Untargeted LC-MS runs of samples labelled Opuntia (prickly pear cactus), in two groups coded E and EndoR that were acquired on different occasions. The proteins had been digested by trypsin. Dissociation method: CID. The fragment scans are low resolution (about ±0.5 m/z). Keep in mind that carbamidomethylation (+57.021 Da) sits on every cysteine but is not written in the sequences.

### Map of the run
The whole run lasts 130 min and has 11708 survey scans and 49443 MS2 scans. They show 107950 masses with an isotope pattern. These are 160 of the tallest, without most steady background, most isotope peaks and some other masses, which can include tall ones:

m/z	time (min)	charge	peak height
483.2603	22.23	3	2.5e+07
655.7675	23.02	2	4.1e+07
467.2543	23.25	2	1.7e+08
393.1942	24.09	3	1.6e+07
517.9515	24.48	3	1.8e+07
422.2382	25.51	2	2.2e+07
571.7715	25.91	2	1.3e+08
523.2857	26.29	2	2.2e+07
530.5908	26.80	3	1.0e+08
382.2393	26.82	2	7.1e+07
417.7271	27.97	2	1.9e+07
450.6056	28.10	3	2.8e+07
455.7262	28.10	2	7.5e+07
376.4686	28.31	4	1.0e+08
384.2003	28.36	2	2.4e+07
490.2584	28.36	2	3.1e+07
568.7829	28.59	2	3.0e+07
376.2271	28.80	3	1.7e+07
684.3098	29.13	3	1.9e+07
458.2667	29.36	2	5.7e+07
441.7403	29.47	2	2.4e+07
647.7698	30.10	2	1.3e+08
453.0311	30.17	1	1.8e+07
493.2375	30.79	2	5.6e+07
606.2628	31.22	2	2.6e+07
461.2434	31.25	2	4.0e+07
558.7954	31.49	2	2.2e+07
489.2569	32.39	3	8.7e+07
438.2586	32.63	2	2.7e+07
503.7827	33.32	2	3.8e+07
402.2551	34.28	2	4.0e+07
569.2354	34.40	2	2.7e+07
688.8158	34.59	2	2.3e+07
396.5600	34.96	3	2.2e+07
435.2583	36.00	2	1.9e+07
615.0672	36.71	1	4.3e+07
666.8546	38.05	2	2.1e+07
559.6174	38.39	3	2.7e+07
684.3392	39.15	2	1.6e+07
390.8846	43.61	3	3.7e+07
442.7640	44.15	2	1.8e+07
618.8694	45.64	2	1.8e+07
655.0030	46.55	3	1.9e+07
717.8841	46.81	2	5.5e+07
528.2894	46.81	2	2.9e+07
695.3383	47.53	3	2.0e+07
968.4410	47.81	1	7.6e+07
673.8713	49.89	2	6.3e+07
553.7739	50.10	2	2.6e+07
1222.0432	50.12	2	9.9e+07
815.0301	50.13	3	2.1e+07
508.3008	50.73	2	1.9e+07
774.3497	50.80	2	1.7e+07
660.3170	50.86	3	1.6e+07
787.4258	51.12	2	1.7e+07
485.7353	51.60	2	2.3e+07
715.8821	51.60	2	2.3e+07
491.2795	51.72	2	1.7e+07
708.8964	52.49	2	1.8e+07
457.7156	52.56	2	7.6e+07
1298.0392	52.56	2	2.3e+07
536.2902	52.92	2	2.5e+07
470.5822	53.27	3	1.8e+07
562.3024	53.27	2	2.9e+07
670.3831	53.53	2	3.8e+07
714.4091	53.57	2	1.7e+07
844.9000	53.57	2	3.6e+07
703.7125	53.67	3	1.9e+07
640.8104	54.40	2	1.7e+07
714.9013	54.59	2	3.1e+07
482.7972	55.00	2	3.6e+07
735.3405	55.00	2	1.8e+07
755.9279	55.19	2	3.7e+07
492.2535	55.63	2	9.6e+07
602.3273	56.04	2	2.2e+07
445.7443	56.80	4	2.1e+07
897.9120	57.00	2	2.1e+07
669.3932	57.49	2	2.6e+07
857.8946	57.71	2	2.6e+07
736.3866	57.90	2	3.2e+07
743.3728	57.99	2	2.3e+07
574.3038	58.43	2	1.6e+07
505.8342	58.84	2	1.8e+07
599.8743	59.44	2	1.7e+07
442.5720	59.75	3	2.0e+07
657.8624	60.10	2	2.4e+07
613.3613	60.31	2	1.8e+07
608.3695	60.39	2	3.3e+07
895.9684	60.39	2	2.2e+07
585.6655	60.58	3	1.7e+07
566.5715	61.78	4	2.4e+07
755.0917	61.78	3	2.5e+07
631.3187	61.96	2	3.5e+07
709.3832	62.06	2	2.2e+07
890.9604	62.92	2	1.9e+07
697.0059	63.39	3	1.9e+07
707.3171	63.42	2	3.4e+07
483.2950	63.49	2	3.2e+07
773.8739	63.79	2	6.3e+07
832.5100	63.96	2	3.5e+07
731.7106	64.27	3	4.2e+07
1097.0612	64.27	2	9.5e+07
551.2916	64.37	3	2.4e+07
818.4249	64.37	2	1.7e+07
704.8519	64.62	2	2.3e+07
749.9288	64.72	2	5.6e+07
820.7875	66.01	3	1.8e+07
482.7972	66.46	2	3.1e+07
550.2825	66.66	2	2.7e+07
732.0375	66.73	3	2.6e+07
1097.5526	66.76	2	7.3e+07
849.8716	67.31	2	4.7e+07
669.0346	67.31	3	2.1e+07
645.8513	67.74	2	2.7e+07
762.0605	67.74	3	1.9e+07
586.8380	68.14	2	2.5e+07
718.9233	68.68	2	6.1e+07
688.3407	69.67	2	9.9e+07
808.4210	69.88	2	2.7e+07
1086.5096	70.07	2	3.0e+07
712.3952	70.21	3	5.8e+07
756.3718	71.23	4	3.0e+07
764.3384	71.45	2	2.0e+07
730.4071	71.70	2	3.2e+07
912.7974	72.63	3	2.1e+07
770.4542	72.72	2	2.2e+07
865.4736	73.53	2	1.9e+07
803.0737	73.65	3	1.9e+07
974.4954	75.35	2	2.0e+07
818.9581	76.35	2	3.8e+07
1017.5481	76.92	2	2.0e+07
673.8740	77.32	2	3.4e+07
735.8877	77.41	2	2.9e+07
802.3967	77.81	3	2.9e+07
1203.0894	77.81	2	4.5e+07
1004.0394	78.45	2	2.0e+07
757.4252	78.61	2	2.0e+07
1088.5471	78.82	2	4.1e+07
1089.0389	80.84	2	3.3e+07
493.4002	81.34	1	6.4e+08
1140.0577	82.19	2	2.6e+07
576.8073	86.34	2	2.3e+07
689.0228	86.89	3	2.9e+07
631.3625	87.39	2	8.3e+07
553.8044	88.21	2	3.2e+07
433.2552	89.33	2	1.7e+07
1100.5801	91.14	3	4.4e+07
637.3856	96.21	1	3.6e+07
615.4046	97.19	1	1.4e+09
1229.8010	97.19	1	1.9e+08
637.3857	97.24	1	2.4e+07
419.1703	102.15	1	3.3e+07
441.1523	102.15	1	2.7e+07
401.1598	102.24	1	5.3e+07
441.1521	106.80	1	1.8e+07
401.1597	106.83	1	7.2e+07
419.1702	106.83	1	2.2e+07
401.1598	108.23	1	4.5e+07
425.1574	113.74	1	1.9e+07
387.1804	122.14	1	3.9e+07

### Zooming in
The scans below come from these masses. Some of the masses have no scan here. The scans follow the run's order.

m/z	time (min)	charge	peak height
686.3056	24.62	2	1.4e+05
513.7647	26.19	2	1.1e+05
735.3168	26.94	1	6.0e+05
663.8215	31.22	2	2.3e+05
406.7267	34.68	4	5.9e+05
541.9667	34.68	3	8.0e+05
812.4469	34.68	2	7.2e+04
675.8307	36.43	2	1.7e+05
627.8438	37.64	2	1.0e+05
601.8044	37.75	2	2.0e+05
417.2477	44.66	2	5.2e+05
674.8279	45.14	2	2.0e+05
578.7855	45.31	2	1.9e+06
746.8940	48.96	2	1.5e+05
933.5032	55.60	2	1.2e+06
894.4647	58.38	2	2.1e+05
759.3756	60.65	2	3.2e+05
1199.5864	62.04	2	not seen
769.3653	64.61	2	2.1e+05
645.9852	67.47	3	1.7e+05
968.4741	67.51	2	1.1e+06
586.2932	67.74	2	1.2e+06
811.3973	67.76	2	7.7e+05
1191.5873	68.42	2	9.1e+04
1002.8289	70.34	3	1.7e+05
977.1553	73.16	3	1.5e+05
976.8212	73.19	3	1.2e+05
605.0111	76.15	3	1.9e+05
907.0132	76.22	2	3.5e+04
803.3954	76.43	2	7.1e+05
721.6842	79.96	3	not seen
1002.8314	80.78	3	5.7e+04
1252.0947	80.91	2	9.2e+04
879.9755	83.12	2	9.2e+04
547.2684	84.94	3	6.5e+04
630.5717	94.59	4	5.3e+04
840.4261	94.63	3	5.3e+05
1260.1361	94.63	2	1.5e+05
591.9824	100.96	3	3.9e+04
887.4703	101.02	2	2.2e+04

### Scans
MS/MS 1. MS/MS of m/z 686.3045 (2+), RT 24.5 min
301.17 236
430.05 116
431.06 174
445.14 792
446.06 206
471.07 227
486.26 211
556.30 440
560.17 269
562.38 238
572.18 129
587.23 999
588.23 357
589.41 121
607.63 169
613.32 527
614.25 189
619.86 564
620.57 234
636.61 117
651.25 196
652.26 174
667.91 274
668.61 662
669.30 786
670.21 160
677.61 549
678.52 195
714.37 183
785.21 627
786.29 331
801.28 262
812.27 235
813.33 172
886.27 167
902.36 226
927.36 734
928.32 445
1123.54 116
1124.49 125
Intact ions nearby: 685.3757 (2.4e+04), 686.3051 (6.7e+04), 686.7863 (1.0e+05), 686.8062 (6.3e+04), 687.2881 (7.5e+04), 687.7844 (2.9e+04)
Likeliest peptide: RAEETPQDPVDD
Conf.: 0.99
Interpreted peaks: 445.14 = y4, 446.06 = y4+i, 486.26 = b4, 560.17 = y5, 562.38 = b10^2, 587.23 = b5, 588.23 = b5+i, 619.86 = b11^2, 677.61 = precursor-18^2, 785.21 = y7, 786.29 = y7+i, 812.27 = b7, 886.27 = y8, 927.36 = b8, 928.32 = b8+i, 1123.54 = b10

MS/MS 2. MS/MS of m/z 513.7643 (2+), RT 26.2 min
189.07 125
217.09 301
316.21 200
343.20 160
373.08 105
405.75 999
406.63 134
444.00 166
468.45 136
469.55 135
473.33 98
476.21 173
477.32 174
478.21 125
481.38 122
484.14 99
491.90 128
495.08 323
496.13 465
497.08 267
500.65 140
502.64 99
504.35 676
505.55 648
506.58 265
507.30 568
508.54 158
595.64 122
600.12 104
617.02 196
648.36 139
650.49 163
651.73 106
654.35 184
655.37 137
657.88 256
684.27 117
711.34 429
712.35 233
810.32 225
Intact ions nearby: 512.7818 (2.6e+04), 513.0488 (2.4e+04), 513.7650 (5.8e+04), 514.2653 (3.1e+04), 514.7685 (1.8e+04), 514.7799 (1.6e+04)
Likeliest peptide: SEVGPVDAPR
Conf.: 0.90
Interpreted peaks: 189.07 = a2, 217.09 = b2, 316.21 = b3, 343.20 = y3, 373.08 = b4, 405.75 = y8^2, 504.35 = precursor-18^2, 654.35 = y6, 684.27 = b7, 711.34 = y7, 712.35 = y7+i, 810.32 = y8

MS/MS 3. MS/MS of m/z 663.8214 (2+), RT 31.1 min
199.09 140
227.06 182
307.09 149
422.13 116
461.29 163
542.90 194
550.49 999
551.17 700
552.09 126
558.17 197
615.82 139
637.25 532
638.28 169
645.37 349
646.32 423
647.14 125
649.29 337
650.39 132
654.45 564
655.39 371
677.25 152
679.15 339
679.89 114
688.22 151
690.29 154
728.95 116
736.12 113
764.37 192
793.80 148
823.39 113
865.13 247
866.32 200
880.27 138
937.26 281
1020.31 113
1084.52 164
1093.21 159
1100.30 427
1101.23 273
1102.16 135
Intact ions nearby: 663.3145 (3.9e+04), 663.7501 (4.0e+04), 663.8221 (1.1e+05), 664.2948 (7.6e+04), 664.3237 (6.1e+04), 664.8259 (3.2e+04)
Likeliest peptide: ILYGGSVSGAN(deam)CK
Conf.: 0.99
Interpreted peaks: 199.09 = a2, 227.06 = b2, 307.09 = y2, 422.13 = y3, 551.17 = y11^2, 637.25 = y6, 638.28 = y6+i, 654.45 = precursor-18^2, 690.29 = b7, 736.12 = y7, 823.39 = y8, 880.27 = y9, 937.26 = y10, 1020.31 = b11, 1100.30 = y11, 1101.23 = y11+i

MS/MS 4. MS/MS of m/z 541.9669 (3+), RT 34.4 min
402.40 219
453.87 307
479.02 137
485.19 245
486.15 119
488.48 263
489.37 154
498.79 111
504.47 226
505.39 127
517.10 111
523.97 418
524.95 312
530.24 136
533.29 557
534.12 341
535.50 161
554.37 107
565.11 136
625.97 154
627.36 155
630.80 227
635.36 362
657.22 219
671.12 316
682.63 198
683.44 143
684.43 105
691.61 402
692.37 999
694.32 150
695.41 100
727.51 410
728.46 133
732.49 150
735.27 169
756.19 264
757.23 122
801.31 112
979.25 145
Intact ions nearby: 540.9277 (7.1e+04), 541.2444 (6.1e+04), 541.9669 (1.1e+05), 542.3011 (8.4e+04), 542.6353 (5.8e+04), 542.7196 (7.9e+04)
Likeliest peptide: IKEVSHEWQLINK
Conf.: 0.99
Interpreted peaks: 625.97 = b10^2, 627.36 = y10^2, 682.63 = b11^2, 691.61 = y11^2, 694.32 = b6, 756.19 = y12^2, 801.31 = y6

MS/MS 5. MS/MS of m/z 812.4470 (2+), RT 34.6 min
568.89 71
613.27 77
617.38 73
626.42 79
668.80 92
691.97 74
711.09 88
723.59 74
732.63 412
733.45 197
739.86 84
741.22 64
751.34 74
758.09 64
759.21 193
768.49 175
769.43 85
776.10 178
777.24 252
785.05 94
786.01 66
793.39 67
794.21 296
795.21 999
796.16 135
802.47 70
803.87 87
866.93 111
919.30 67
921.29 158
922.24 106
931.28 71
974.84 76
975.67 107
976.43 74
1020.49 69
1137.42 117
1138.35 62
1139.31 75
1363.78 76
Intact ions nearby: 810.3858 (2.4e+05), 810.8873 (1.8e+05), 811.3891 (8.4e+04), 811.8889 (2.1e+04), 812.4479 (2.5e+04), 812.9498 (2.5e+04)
Likeliest peptide: IKEVSHEWQLINK
Conf.: 0.90
Interpreted peaks: 691.97 = y11^2, 1137.42 = b9, 1138.35 = b9+i, 1363.78 = b11

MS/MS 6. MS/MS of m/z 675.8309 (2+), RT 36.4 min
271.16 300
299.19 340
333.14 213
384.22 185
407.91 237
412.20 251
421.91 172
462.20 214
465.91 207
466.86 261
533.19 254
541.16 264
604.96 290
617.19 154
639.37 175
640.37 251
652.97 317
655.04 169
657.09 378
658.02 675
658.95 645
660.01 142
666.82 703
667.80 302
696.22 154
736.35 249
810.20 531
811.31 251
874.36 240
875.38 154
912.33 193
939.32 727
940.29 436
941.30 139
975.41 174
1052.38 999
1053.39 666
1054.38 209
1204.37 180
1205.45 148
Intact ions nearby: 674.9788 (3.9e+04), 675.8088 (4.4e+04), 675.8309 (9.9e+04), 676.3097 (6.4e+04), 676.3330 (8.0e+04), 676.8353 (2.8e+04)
Likeliest peptide: AAGVLENFSEGEK
Conf.: 0.99
Interpreted peaks: 299.19 = b4, 333.14 = y3, 384.22 = a5, 412.20 = b5, 462.20 = y4, 541.16 = b6, 604.96 = y11^2, 640.37 = y12^2, 666.82 = precursor-18^2, 696.22 = y6, 810.20 = y7, 811.31 = y7+i, 939.32 = y8, 940.29 = y8+i, 1052.38 = y9, 1053.39 = y9+i, 1204.37 = b12, 1205.45 = b12+i

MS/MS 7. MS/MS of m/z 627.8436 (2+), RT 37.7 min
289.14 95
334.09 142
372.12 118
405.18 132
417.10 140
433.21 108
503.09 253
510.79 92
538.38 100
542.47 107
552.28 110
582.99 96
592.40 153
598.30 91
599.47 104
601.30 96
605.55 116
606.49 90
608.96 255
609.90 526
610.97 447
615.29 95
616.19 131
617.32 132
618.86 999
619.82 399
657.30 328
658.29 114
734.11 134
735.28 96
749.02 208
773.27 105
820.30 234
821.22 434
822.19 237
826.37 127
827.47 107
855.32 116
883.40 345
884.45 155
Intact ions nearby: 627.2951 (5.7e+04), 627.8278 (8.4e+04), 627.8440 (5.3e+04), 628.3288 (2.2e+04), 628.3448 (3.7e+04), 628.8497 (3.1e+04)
Likeliest peptide: ASGGVGPIIVDNR
Conf.: 0.80
Could also be: other (0.20)
Interpreted peaks: 289.14 = y2, 372.12 = b5, 503.09 = y4, 592.40 = y12^2, 616.19 = y5, 618.86 = precursor-18^2, 826.37 = y7, 883.40 = y8, 884.45 = y8+i

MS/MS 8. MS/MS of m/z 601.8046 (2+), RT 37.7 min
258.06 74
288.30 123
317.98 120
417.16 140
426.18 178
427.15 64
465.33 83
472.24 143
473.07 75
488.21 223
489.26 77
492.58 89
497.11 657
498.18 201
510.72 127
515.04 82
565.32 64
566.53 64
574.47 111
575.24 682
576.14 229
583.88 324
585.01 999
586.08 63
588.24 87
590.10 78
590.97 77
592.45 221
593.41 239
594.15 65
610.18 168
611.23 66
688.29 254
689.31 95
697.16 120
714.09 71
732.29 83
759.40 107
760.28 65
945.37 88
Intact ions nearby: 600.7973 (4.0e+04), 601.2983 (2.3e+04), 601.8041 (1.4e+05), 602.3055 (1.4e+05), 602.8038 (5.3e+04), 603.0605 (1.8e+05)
Likeliest peptide: EQADALSAELR
Conf.: 0.99
Interpreted peaks: 258.06 = b2, 288.30 = y5^2 or y2, 417.16 = y3, 426.18 = b4-18, 488.21 = y4, 489.26 = y4+i, 497.11 = b5-18, 498.18 = b5-18+i, 515.04 = b5, 575.24 = y5, 576.14 = y5+i, 610.18 = b6-18, 688.29 = y6, 689.31 = y6+i, 697.16 = b7-18, 759.40 = y7, 760.28 = y7+i, 945.37 = y9

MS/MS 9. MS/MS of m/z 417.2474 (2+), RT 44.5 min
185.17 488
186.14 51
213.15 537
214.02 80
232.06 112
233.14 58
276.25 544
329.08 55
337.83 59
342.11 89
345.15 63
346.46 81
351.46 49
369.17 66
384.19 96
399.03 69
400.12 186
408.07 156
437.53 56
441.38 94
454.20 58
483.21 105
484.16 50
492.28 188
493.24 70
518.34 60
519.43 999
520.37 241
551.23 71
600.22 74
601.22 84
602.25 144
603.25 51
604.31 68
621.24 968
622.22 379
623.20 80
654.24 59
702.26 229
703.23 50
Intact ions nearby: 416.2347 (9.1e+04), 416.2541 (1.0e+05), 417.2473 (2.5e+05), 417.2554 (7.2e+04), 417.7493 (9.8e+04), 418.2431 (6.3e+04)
Likeliest peptide: LVEFLGR
Conf.: 0.75
Could also be: other (0.25)
Interpreted peaks: 185.17 = a2, 213.15 = b2, 232.06 = y2, 342.11 = b3, 345.15 = y3, 408.07 = precursor-18^2, 492.28 = y4, 493.24 = y4+i, 602.25 = b5, 604.31 = y5-17, 621.24 = y5, 622.22 = y5+i, 702.26 = y6-18

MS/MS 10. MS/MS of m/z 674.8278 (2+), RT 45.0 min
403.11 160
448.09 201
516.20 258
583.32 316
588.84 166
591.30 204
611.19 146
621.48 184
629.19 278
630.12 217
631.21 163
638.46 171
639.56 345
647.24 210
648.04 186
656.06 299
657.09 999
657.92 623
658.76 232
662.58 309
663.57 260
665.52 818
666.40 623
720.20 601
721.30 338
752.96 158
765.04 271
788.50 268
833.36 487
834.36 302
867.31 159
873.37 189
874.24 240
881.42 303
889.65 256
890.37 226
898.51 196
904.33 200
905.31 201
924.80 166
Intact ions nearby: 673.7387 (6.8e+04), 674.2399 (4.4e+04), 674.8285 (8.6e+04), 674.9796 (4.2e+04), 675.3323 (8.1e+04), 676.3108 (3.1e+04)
Likeliest peptide: LSDEAIEDSLEK
Conf.: 0.90
Interpreted peaks: 516.20 = b5, 591.30 = y5, 611.19 = b6-18, 629.19 = b6, 665.52 = precursor-18^2, 720.20 = y6, 721.30 = y6+i, 833.36 = y7, 834.36 = y7+i, 873.37 = b8, 904.33 = y8

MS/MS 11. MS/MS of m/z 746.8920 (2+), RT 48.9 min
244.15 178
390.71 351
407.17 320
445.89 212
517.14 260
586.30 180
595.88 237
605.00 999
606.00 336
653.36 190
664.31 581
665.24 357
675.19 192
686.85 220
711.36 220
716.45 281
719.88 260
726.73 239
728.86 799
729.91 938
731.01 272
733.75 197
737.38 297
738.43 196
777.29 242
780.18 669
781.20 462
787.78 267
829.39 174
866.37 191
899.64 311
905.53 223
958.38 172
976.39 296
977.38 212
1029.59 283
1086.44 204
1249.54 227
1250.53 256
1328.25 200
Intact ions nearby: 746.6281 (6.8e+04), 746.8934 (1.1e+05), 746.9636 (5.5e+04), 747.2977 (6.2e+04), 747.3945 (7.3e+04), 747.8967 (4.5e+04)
Likeliest peptide: VAQFAAQLEQYPK
Conf.: 0.99
Interpreted peaks: 244.15 = y2, 407.17 = y3, 517.14 = b5, 664.31 = y5, 716.45 = b7, 777.29 = y6, 829.39 = b8, 905.53 = y7, 958.38 = b9, 976.39 = y8, 977.38 = y8+i, 1086.44 = b10, 1249.54 = b11

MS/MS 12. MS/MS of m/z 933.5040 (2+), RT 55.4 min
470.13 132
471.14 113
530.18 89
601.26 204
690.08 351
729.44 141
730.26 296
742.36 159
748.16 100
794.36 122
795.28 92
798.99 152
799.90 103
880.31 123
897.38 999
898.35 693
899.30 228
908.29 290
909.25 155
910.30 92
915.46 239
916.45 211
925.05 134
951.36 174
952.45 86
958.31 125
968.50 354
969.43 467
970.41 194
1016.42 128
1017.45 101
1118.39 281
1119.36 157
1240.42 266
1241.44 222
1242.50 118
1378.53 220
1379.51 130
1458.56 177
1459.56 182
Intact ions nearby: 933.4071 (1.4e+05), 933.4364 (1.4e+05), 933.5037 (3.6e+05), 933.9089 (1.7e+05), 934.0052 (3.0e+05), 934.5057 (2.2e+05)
Likeliest peptide: IGVIGWGSQAPAQAQNLR
Conf.: 0.90
Interpreted peaks: 530.18 = y4, 601.26 = y5, 729.44 = y6, 742.36 = a8 or y14^2, 798.99 = y15^2, 880.31 = b9-18 or y8-17, 897.38 = y8, 951.36 = b10-18 or y9-17, 968.50 = y9, 969.43 = b10, 970.41 = b10+i, 1240.42 = y12, 1241.44 = y12+i

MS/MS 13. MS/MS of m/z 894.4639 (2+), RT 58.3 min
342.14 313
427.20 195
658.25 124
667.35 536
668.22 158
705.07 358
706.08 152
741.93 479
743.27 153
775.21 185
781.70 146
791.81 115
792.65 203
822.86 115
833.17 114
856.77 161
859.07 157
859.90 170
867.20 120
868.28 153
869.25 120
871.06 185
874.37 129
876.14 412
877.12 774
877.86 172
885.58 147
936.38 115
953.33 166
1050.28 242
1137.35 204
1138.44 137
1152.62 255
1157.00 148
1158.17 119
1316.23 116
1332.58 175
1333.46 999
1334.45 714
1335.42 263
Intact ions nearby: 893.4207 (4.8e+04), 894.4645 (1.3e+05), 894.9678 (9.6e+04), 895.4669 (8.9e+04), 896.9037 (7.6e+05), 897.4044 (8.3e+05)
Likeliest peptide: LIDIPVSNCLNSN(deam)ISK
Conf.: 0.30
Could also be: LIDIPVSNCLN(deam)SNISK (0.30); LIDIPVSN(deam)CLNSNISK (0.15); other (0.25)
The doubt is over which residue is modified.
Interpreted peaks (best match): 342.14 = b3, 427.20 = a4, 667.35 = y12^2, 885.58 = precursor-18^2, 936.38 = y8, 1050.28 = y9, 1137.35 = y10, 1138.44 = y10+i, 1333.46 = y12, 1334.45 = y12+i

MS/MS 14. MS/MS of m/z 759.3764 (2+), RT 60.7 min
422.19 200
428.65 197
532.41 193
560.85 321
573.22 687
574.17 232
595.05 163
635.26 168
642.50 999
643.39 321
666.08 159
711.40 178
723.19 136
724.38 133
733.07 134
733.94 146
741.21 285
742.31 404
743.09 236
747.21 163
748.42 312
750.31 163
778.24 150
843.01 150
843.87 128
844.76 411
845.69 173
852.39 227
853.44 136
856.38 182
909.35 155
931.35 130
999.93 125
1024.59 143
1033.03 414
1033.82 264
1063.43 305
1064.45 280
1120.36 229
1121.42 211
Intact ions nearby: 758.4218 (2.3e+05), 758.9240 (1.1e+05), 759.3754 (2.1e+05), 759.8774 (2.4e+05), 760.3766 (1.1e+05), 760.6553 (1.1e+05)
Likeliest peptide: SFYGPGGPYAVFAGK
Conf.: 0.90
Interpreted peaks: 422.19 = y4, 532.41 = y11^2, 560.85 = y12^2, 642.50 = y13^2, 666.08 = b7, 750.31 = precursor-18^2, 852.39 = y8, 853.44 = y8+i, 909.35 = y9, 1063.43 = y11, 1120.36 = y12

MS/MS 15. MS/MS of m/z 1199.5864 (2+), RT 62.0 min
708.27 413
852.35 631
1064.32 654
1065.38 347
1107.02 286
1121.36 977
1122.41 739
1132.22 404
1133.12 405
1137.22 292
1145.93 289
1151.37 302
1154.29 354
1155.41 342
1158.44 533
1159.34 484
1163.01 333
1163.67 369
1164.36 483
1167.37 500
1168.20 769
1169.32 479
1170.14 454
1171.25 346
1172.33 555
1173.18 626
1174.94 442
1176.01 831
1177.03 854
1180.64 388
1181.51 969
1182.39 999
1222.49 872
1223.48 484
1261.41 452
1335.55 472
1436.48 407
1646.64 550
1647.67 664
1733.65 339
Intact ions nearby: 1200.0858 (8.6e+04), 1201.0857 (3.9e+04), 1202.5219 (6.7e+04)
Likeliest peptide: ANGM(ox)FQSPLTLTGPN(deam)GSPYTVTK
Conf.: 0.95
Interpreted peaks: 708.27 = y6, 852.35 = y8, 1064.32 = y10, 1065.38 = y10+i, 1107.02 = y21^2, 1121.36 = y11, 1122.41 = y11+i, 1158.44 = b11-18, 1159.34 = b11-18+i, 1222.49 = y12, 1223.48 = y12+i, 1335.55 = y13, 1436.48 = y14, 1646.64 = y16, 1647.67 = y16+i, 1733.65 = y17

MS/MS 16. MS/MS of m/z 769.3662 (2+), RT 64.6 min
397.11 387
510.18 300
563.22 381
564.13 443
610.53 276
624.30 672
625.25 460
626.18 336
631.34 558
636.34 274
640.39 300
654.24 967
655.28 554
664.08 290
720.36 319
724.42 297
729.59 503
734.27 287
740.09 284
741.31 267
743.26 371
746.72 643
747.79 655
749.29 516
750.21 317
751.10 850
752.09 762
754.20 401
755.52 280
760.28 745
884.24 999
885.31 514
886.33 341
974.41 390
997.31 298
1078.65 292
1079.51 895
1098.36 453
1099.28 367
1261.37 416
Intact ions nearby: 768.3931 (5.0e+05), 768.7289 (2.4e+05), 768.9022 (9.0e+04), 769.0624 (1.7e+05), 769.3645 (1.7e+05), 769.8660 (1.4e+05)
Likeliest peptide: YLYTLCVSDFEK
Conf.: 0.50
Could also be: YLYTLCVFDSEK (0.40)
Another sequence also explains some of the peaks.
Interpreted peaks (best match): 631.34 = y10^2, 636.34 = b5-18, 654.24 = b5, 724.42 = y6, 760.28 = precursor-18^2, 884.24 = y7, 885.31 = y7+i, 997.31 = y8, 1098.36 = y9, 1099.28 = y9+i, 1261.37 = y10

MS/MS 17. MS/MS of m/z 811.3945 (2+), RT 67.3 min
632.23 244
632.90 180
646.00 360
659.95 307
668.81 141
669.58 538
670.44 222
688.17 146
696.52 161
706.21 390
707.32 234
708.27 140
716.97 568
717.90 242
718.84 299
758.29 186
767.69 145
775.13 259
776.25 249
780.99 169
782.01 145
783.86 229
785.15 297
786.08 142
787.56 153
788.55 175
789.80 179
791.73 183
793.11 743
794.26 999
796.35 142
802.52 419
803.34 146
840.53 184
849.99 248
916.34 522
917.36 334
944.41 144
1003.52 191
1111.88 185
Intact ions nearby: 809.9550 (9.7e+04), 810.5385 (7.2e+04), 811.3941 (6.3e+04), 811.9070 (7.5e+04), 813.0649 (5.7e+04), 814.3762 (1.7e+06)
Likeliest peptide: (ac)-M(ox)NPFGTPITDETLK
Conf.: 0.90
Interpreted peaks: 659.95 = y12^2, 688.17 = b6-18 or y6-18, 706.21 = b6 or y6, 716.97 = y13^2, 785.15 = b7-18, 786.08 = b7-18+i, 802.52 = precursor-18^2, 916.34 = y8 or b8

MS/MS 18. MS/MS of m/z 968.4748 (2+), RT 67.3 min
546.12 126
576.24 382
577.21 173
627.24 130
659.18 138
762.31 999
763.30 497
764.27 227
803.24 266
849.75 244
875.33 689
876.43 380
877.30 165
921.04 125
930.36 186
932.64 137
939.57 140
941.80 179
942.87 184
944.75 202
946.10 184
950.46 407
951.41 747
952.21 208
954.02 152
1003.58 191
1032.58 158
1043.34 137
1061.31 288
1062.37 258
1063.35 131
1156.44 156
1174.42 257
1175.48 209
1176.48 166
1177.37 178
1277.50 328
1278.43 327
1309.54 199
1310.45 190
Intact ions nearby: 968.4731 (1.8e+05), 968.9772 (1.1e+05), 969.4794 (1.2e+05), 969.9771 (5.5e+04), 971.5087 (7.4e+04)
Likeliest peptide: MLDADITDSVIGEGCVIK
Conf.: 0.90
Interpreted peaks: 546.12 = b5, 576.24 = y5, 577.21 = y5+i, 659.18 = b6, 762.31 = y7, 763.30 = y7+i, 875.33 = y8, 876.43 = y8+i, 1043.34 = b10-18, 1061.31 = b10 or y10, 1156.44 = b11-18, 1174.42 = b11, 1175.48 = b11+i, 1176.48 = y11, 1277.50 = y12, 1278.43 = y12+i

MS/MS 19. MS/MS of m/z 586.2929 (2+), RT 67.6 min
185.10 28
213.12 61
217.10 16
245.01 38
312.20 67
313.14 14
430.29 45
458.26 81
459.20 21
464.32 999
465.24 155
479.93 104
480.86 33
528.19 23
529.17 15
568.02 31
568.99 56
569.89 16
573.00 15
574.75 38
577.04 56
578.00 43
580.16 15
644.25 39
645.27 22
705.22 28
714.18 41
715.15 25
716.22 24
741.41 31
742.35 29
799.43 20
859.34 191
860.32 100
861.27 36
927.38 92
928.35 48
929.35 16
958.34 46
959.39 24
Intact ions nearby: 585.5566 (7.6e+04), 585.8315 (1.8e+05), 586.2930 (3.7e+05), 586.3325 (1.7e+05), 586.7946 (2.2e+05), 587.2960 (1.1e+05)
Likeliest peptide: DEPWWPTLK
Conf.: 0.55
Could also be: other (0.45)
Interpreted peaks: 245.01 = b2, 458.26 = y4, 459.20 = y4+i, 464.32 = y7^2, 528.19 = b4, 644.25 = y5, 714.18 = b5, 715.15 = b5+i, 927.38 = y7, 928.35 = y7+i

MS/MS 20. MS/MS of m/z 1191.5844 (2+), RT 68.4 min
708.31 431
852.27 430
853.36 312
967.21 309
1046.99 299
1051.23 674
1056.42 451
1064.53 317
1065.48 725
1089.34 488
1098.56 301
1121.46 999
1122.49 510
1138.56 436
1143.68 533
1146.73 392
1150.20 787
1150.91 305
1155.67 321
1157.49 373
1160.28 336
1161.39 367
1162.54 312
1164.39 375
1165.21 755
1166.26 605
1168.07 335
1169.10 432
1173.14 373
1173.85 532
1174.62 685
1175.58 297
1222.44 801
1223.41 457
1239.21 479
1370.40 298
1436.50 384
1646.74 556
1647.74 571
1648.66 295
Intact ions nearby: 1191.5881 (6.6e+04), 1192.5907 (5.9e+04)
Relative to scan 15, the neutral mass is about 16.00 Da lighter. The peaks in common include scan 15's y6, y8, y10, y11, y12, y14 and y16.
Likeliest peptide: ANGMFQSPLTLTGPN(deam)GSPYTVTK
Conf.: 0.90
Interpreted peaks: 708.31 = y6, 852.27 = y8, 967.21 = y9, 1064.53 = y10, 1121.46 = y11, 1122.49 = y11+i, 1222.44 = y12, 1223.41 = y12+i, 1436.50 = y14, 1646.74 = y16, 1647.74 = y16+i

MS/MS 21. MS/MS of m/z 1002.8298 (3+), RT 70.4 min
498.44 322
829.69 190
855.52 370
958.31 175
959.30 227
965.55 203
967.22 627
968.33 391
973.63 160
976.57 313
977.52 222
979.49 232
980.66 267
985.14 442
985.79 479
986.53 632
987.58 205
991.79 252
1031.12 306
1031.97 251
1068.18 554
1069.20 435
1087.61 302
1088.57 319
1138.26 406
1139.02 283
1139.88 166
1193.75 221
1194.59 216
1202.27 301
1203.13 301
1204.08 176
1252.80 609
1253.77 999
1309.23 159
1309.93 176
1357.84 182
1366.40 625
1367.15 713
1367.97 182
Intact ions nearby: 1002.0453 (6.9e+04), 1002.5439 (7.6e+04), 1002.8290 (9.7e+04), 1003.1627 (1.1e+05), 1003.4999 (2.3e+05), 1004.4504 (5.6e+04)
Likeliest peptide: FQNLTQTLEFQYQALAN(deam)GVAQHAEQR
Conf.: 0.55
Could also be: other (0.45)
Interpreted peaks: 1031.12 = y18^2, 1087.61 = y19^2, 1138.26 = y20^2, 1202.27 = y21^2, 1252.80 = y22^2 or b22^2, 1309.23 = y23^2, 1366.40 = y24^2

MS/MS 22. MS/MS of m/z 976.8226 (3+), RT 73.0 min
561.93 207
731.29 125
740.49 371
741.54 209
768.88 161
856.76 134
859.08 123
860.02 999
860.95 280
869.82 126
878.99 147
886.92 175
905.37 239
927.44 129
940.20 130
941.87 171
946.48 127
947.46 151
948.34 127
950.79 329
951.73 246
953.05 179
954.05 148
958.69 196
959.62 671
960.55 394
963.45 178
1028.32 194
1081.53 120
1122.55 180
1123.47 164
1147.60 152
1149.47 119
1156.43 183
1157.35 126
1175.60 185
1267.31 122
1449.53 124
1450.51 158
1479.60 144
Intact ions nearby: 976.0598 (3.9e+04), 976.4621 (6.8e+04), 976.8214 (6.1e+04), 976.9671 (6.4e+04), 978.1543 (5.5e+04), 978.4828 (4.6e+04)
Likeliest peptide: IANKFEFGEANVEPLIQTCMTTLSSK
Conf.: 0.60
Could also be: other (0.40)
Interpreted peaks: 740.49 = y13^2, 886.92 = b16^2, 927.44 = y8, 947.46 = y17^2, 950.79 = b17^2, 1028.32 = y9, 1081.53 = b19^2, 1156.43 = y10, 1157.35 = y10+i, 1449.53 = b13, 1479.60 = y13

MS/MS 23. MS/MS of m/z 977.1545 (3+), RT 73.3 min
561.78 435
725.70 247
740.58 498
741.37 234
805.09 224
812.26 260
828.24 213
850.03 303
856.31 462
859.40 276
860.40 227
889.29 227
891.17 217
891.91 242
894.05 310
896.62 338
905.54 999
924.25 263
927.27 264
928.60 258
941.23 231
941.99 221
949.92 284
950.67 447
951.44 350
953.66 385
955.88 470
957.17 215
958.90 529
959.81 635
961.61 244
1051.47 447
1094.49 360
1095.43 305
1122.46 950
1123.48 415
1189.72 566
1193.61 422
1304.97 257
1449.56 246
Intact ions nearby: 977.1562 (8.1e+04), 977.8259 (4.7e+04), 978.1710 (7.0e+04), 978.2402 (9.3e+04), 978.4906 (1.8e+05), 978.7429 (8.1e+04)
Likeliest peptide: IANKFEFGEANVEPLIQTCMTTLSSK with an M+1 precursor
Conf.: 0.40
Could also be: other (0.60)
Interpreted peaks: 725.70 = b13^2, 740.58 = y13^2, 805.09 = y14^2, 927.27 = y8, 1304.97 = b23^2, 1449.56 = b13

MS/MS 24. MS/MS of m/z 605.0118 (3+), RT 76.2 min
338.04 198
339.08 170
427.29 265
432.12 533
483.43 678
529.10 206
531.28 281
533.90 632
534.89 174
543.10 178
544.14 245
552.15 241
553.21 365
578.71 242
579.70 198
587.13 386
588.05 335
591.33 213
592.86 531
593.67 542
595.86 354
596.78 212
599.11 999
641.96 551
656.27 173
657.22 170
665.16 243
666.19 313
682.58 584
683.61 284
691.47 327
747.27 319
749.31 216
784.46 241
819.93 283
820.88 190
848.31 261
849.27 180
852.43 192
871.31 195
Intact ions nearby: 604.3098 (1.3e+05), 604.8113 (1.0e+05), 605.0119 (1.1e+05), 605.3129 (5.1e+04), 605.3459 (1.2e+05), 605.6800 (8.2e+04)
Likeliest peptide: RGLIAIDLLTDTVDAAR
Conf.: 0.99
Interpreted peaks: 432.12 = y4, 483.43 = b9^2, 531.28 = y5, 533.90 = b10^2, 591.33 = b11^2, 599.11 = precursor-18^3, 641.96 = b12^2, 691.47 = b13^2, 747.27 = y7, 749.31 = b14^2, 784.46 = b15^2, 819.93 = b16^2 or y16-18^2, 848.31 = y8, 849.27 = y8+i, 852.43 = b8

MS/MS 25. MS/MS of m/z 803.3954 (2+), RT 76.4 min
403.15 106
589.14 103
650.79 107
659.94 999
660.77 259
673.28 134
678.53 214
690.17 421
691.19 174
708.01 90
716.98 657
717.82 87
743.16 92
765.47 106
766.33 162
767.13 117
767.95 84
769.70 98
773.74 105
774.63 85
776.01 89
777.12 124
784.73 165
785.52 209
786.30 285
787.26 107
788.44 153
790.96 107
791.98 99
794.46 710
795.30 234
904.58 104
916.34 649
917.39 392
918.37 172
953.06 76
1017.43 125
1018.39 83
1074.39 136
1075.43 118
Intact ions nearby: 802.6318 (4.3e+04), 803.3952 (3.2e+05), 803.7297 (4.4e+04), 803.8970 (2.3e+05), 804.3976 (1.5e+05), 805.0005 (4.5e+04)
Likeliest peptide: (ac)-MNPFGTPITDETLK
Conf.: 0.90
Interpreted peaks: 589.14 = b5, 659.94 = y12^2, 690.17 = b6, 691.19 = b6+i, 716.98 = y13^2, 794.46 = precursor-18^2, 916.34 = y8, 917.39 = y8+i, 1017.43 = y9, 1018.39 = y9+i, 1074.39 = y10, 1075.43 = y10+i

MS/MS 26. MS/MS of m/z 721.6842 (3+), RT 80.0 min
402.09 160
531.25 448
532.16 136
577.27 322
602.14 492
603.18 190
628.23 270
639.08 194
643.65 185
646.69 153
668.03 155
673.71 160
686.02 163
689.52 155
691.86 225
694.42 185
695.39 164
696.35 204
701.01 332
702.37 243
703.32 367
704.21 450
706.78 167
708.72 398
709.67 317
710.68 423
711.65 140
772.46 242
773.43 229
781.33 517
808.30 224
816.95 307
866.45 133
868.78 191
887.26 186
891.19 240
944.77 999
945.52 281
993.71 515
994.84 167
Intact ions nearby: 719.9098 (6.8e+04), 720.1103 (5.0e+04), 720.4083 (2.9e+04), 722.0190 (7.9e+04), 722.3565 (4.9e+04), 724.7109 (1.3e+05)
Likeliest peptide: EHYLNTEEFIDAVAENLR
Conf.: 0.99
Interpreted peaks: 402.09 = y3 or a3, 531.25 = y4, 532.16 = y4+i, 602.14 = y5, 603.18 = y5+i, 694.42 = y12-18^2, 696.35 = b11^2, 701.01 = y6, 703.32 = y12^2, 772.46 = y7 or b13-18^2, 781.33 = b13^2, 816.95 = b14^2, 887.26 = b7 or y8

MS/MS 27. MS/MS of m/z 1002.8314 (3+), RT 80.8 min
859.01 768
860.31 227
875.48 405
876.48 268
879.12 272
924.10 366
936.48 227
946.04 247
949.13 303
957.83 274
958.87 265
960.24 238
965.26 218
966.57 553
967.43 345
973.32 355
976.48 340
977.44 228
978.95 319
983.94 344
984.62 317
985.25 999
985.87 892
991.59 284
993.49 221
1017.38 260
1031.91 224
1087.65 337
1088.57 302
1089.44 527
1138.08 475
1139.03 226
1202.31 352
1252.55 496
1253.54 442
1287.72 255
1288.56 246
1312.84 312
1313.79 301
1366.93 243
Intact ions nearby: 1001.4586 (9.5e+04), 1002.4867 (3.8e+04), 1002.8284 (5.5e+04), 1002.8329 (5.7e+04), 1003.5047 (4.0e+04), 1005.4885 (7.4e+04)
Likeliest peptide: FQNLTQTLEFQYQALAN(deam)GVAQHAEQR
Conf.: 0.65
Could also be: FQNLTQTLEFQYQ(deam)ALANGVAQHAEQR (0.05); other (0.30)
The doubt is over which residue is modified.
Interpreted peaks (best match): 949.13 = b16^2, 966.57 = y17^2, 1087.65 = y19^2, 1138.08 = y20^2, 1202.31 = y21^2, 1252.55 = y22^2 or b22^2

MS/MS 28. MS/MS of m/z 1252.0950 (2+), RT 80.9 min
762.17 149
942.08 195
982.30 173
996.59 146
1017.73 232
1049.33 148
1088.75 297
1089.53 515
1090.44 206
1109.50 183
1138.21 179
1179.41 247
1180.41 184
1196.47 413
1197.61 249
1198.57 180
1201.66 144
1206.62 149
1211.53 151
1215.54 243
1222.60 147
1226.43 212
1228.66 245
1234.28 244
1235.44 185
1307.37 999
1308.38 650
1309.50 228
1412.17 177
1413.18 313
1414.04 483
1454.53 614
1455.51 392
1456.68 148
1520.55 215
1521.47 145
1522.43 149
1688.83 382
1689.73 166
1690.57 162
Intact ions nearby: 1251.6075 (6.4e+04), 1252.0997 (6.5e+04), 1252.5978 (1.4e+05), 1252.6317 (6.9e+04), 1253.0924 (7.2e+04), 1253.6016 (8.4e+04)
Likeliest peptide: NLTEDEISFFPQSAANYMNLAK
Conf.: 0.60
Could also be: other (0.40)
Interpreted peaks: 1049.33 = b9, 1179.41 = b10-17, 1180.41 = b10-17+i, 1196.47 = b10, 1197.61 = b10+i, 1307.37 = y12, 1308.38 = y12+i, 1454.53 = y13, 1455.51 = y13+i, 1688.83 = y15, 1689.73 = y15+i

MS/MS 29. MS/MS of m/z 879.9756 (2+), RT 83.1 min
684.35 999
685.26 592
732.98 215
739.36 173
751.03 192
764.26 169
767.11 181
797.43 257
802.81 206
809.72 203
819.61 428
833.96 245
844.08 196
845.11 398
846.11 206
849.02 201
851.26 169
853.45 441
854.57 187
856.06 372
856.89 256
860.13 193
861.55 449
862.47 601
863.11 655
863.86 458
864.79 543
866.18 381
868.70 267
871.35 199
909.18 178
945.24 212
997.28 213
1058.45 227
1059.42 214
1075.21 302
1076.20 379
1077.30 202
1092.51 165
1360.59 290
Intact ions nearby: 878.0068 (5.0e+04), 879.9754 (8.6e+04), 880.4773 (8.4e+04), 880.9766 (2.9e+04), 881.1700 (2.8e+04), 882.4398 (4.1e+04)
Likeliest peptide: NWVFTDQALPVDLLK
Conf.: 0.60
Could also be: other (0.40)
Interpreted peaks: 684.35 = y6, 797.43 = y7, 868.70 = y8, 945.24 = b8-17, 1058.45 = b9-17, 1075.21 = b9

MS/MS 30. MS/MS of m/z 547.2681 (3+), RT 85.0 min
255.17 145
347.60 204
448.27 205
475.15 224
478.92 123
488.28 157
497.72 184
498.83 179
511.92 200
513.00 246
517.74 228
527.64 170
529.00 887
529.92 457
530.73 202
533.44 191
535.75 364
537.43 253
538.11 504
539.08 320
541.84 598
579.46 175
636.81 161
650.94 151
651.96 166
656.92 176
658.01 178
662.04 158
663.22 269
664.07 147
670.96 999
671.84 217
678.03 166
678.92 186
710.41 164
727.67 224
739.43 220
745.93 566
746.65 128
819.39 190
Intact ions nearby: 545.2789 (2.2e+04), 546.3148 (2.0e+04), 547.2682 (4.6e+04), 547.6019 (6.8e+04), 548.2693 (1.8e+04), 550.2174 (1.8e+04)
Likeliest peptide: unidentified

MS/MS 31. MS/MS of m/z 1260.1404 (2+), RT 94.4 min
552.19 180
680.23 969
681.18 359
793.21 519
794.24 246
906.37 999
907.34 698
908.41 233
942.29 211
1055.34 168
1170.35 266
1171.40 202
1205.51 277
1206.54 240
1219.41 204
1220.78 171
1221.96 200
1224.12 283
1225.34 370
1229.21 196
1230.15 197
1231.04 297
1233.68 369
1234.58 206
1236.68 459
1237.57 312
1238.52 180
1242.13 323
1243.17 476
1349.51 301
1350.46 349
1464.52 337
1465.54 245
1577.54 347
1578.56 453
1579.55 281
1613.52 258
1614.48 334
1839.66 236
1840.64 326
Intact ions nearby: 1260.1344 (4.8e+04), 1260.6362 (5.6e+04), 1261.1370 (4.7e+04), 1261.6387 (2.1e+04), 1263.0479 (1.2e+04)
Likeliest peptide: AEATDVANAVLDGSDAILLGAETFR
Conf.: 0.90
Interpreted peaks: 552.19 = y4, 680.23 = y6, 681.18 = y6+i, 793.21 = y7, 794.24 = y7+i, 906.37 = y8, 907.34 = y8+i, 942.29 = b10, 1055.34 = b11, 1170.35 = b12, 1171.40 = b12+i, 1205.51 = y11, 1206.54 = y11+i, 1349.51 = y13, 1464.52 = y14, 1465.54 = y14+i, 1577.54 = y15, 1613.52 = b17, 1839.66 = b19, 1840.64 = b19+i

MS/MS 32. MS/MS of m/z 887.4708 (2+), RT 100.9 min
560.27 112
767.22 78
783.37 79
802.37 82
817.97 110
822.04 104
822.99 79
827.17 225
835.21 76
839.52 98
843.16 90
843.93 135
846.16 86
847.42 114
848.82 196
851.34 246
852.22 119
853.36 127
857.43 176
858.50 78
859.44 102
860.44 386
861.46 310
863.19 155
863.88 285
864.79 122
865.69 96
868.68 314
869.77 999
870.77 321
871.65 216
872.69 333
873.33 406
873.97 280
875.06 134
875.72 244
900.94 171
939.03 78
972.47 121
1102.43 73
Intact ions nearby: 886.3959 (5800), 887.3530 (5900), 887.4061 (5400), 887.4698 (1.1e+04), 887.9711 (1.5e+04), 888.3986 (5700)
Likeliest peptide: DVDMVIEAVIENVSLK
Conf.: 0.90
Interpreted peaks: 560.27 = y5 or b5, 802.37 = y7 or b7, 873.33 = b8, 972.47 = y9 or b9

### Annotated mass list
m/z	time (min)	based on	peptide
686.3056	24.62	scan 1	RAEETPQDPVDD
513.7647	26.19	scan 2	SEVGPVDAPR
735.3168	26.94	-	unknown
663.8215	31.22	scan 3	ILYGGSVSGAN(deam)CK
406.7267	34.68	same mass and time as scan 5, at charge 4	IKEVSHEWQLINK
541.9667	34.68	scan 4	IKEVSHEWQLINK
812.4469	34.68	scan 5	IKEVSHEWQLINK
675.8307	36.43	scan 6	AAGVLENFSEGEK
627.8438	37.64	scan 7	ASGGVGPIIVDNR (uncertain)
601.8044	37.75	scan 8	EQADALSAELR
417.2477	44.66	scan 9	LVEFLGR (uncertain)
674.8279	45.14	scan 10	LSDEAIEDSLEK
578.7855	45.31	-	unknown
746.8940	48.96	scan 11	VAQFAAQLEQYPK
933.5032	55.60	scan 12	IGVIGWGSQAPAQAQNLR
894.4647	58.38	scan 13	LIDIPVSNCLNSN(deam)ISK (only a guess)
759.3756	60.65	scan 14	SFYGPGGPYAVFAGK
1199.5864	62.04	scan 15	ANGM(ox)FQSPLTLTGPN(deam)GSPYTVTK
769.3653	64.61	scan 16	YLYTLCVSDFEK (only a guess)
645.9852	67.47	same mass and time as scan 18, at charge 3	MLDADITDSVIGEGCVIK
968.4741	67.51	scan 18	MLDADITDSVIGEGCVIK
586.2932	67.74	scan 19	DEPWWPTLK (uncertain)
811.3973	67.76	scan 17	(ac)-M(ox)NPFGTPITDETLK
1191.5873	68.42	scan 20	ANGMFQSPLTLTGPN(deam)GSPYTVTK
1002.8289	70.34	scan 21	FQNLTQTLEFQYQALAN(deam)GVAQHAEQR (uncertain)
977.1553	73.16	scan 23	IANKFEFGEANVEPLIQTCMTTLSSK with an M+1 precursor (only a guess)
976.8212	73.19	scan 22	IANKFEFGEANVEPLIQTCMTTLSSK (uncertain)
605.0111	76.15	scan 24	RGLIAIDLLTDTVDAAR
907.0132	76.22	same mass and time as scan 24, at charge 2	RGLIAIDLLTDTVDAAR
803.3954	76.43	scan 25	(ac)-MNPFGTPITDETLK
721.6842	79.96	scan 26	EHYLNTEEFIDAVAENLR
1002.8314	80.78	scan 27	FQNLTQTLEFQYQALAN(deam)GVAQHAEQR (uncertain)
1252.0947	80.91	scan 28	NLTEDEISFFPQSAANYMNLAK (uncertain)
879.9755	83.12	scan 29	NWVFTDQALPVDLLK (uncertain)
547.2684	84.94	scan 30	unknown
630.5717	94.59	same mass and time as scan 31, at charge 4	AEATDVANAVLDGSDAILLGAETFR
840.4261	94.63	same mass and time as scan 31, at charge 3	AEATDVANAVLDGSDAILLGAETFR
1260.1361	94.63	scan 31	AEATDVANAVLDGSDAILLGAETFR
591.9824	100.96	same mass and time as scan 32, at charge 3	DVDMVIEAVIENVSLK
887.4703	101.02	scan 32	DVDMVIEAVIENVSLK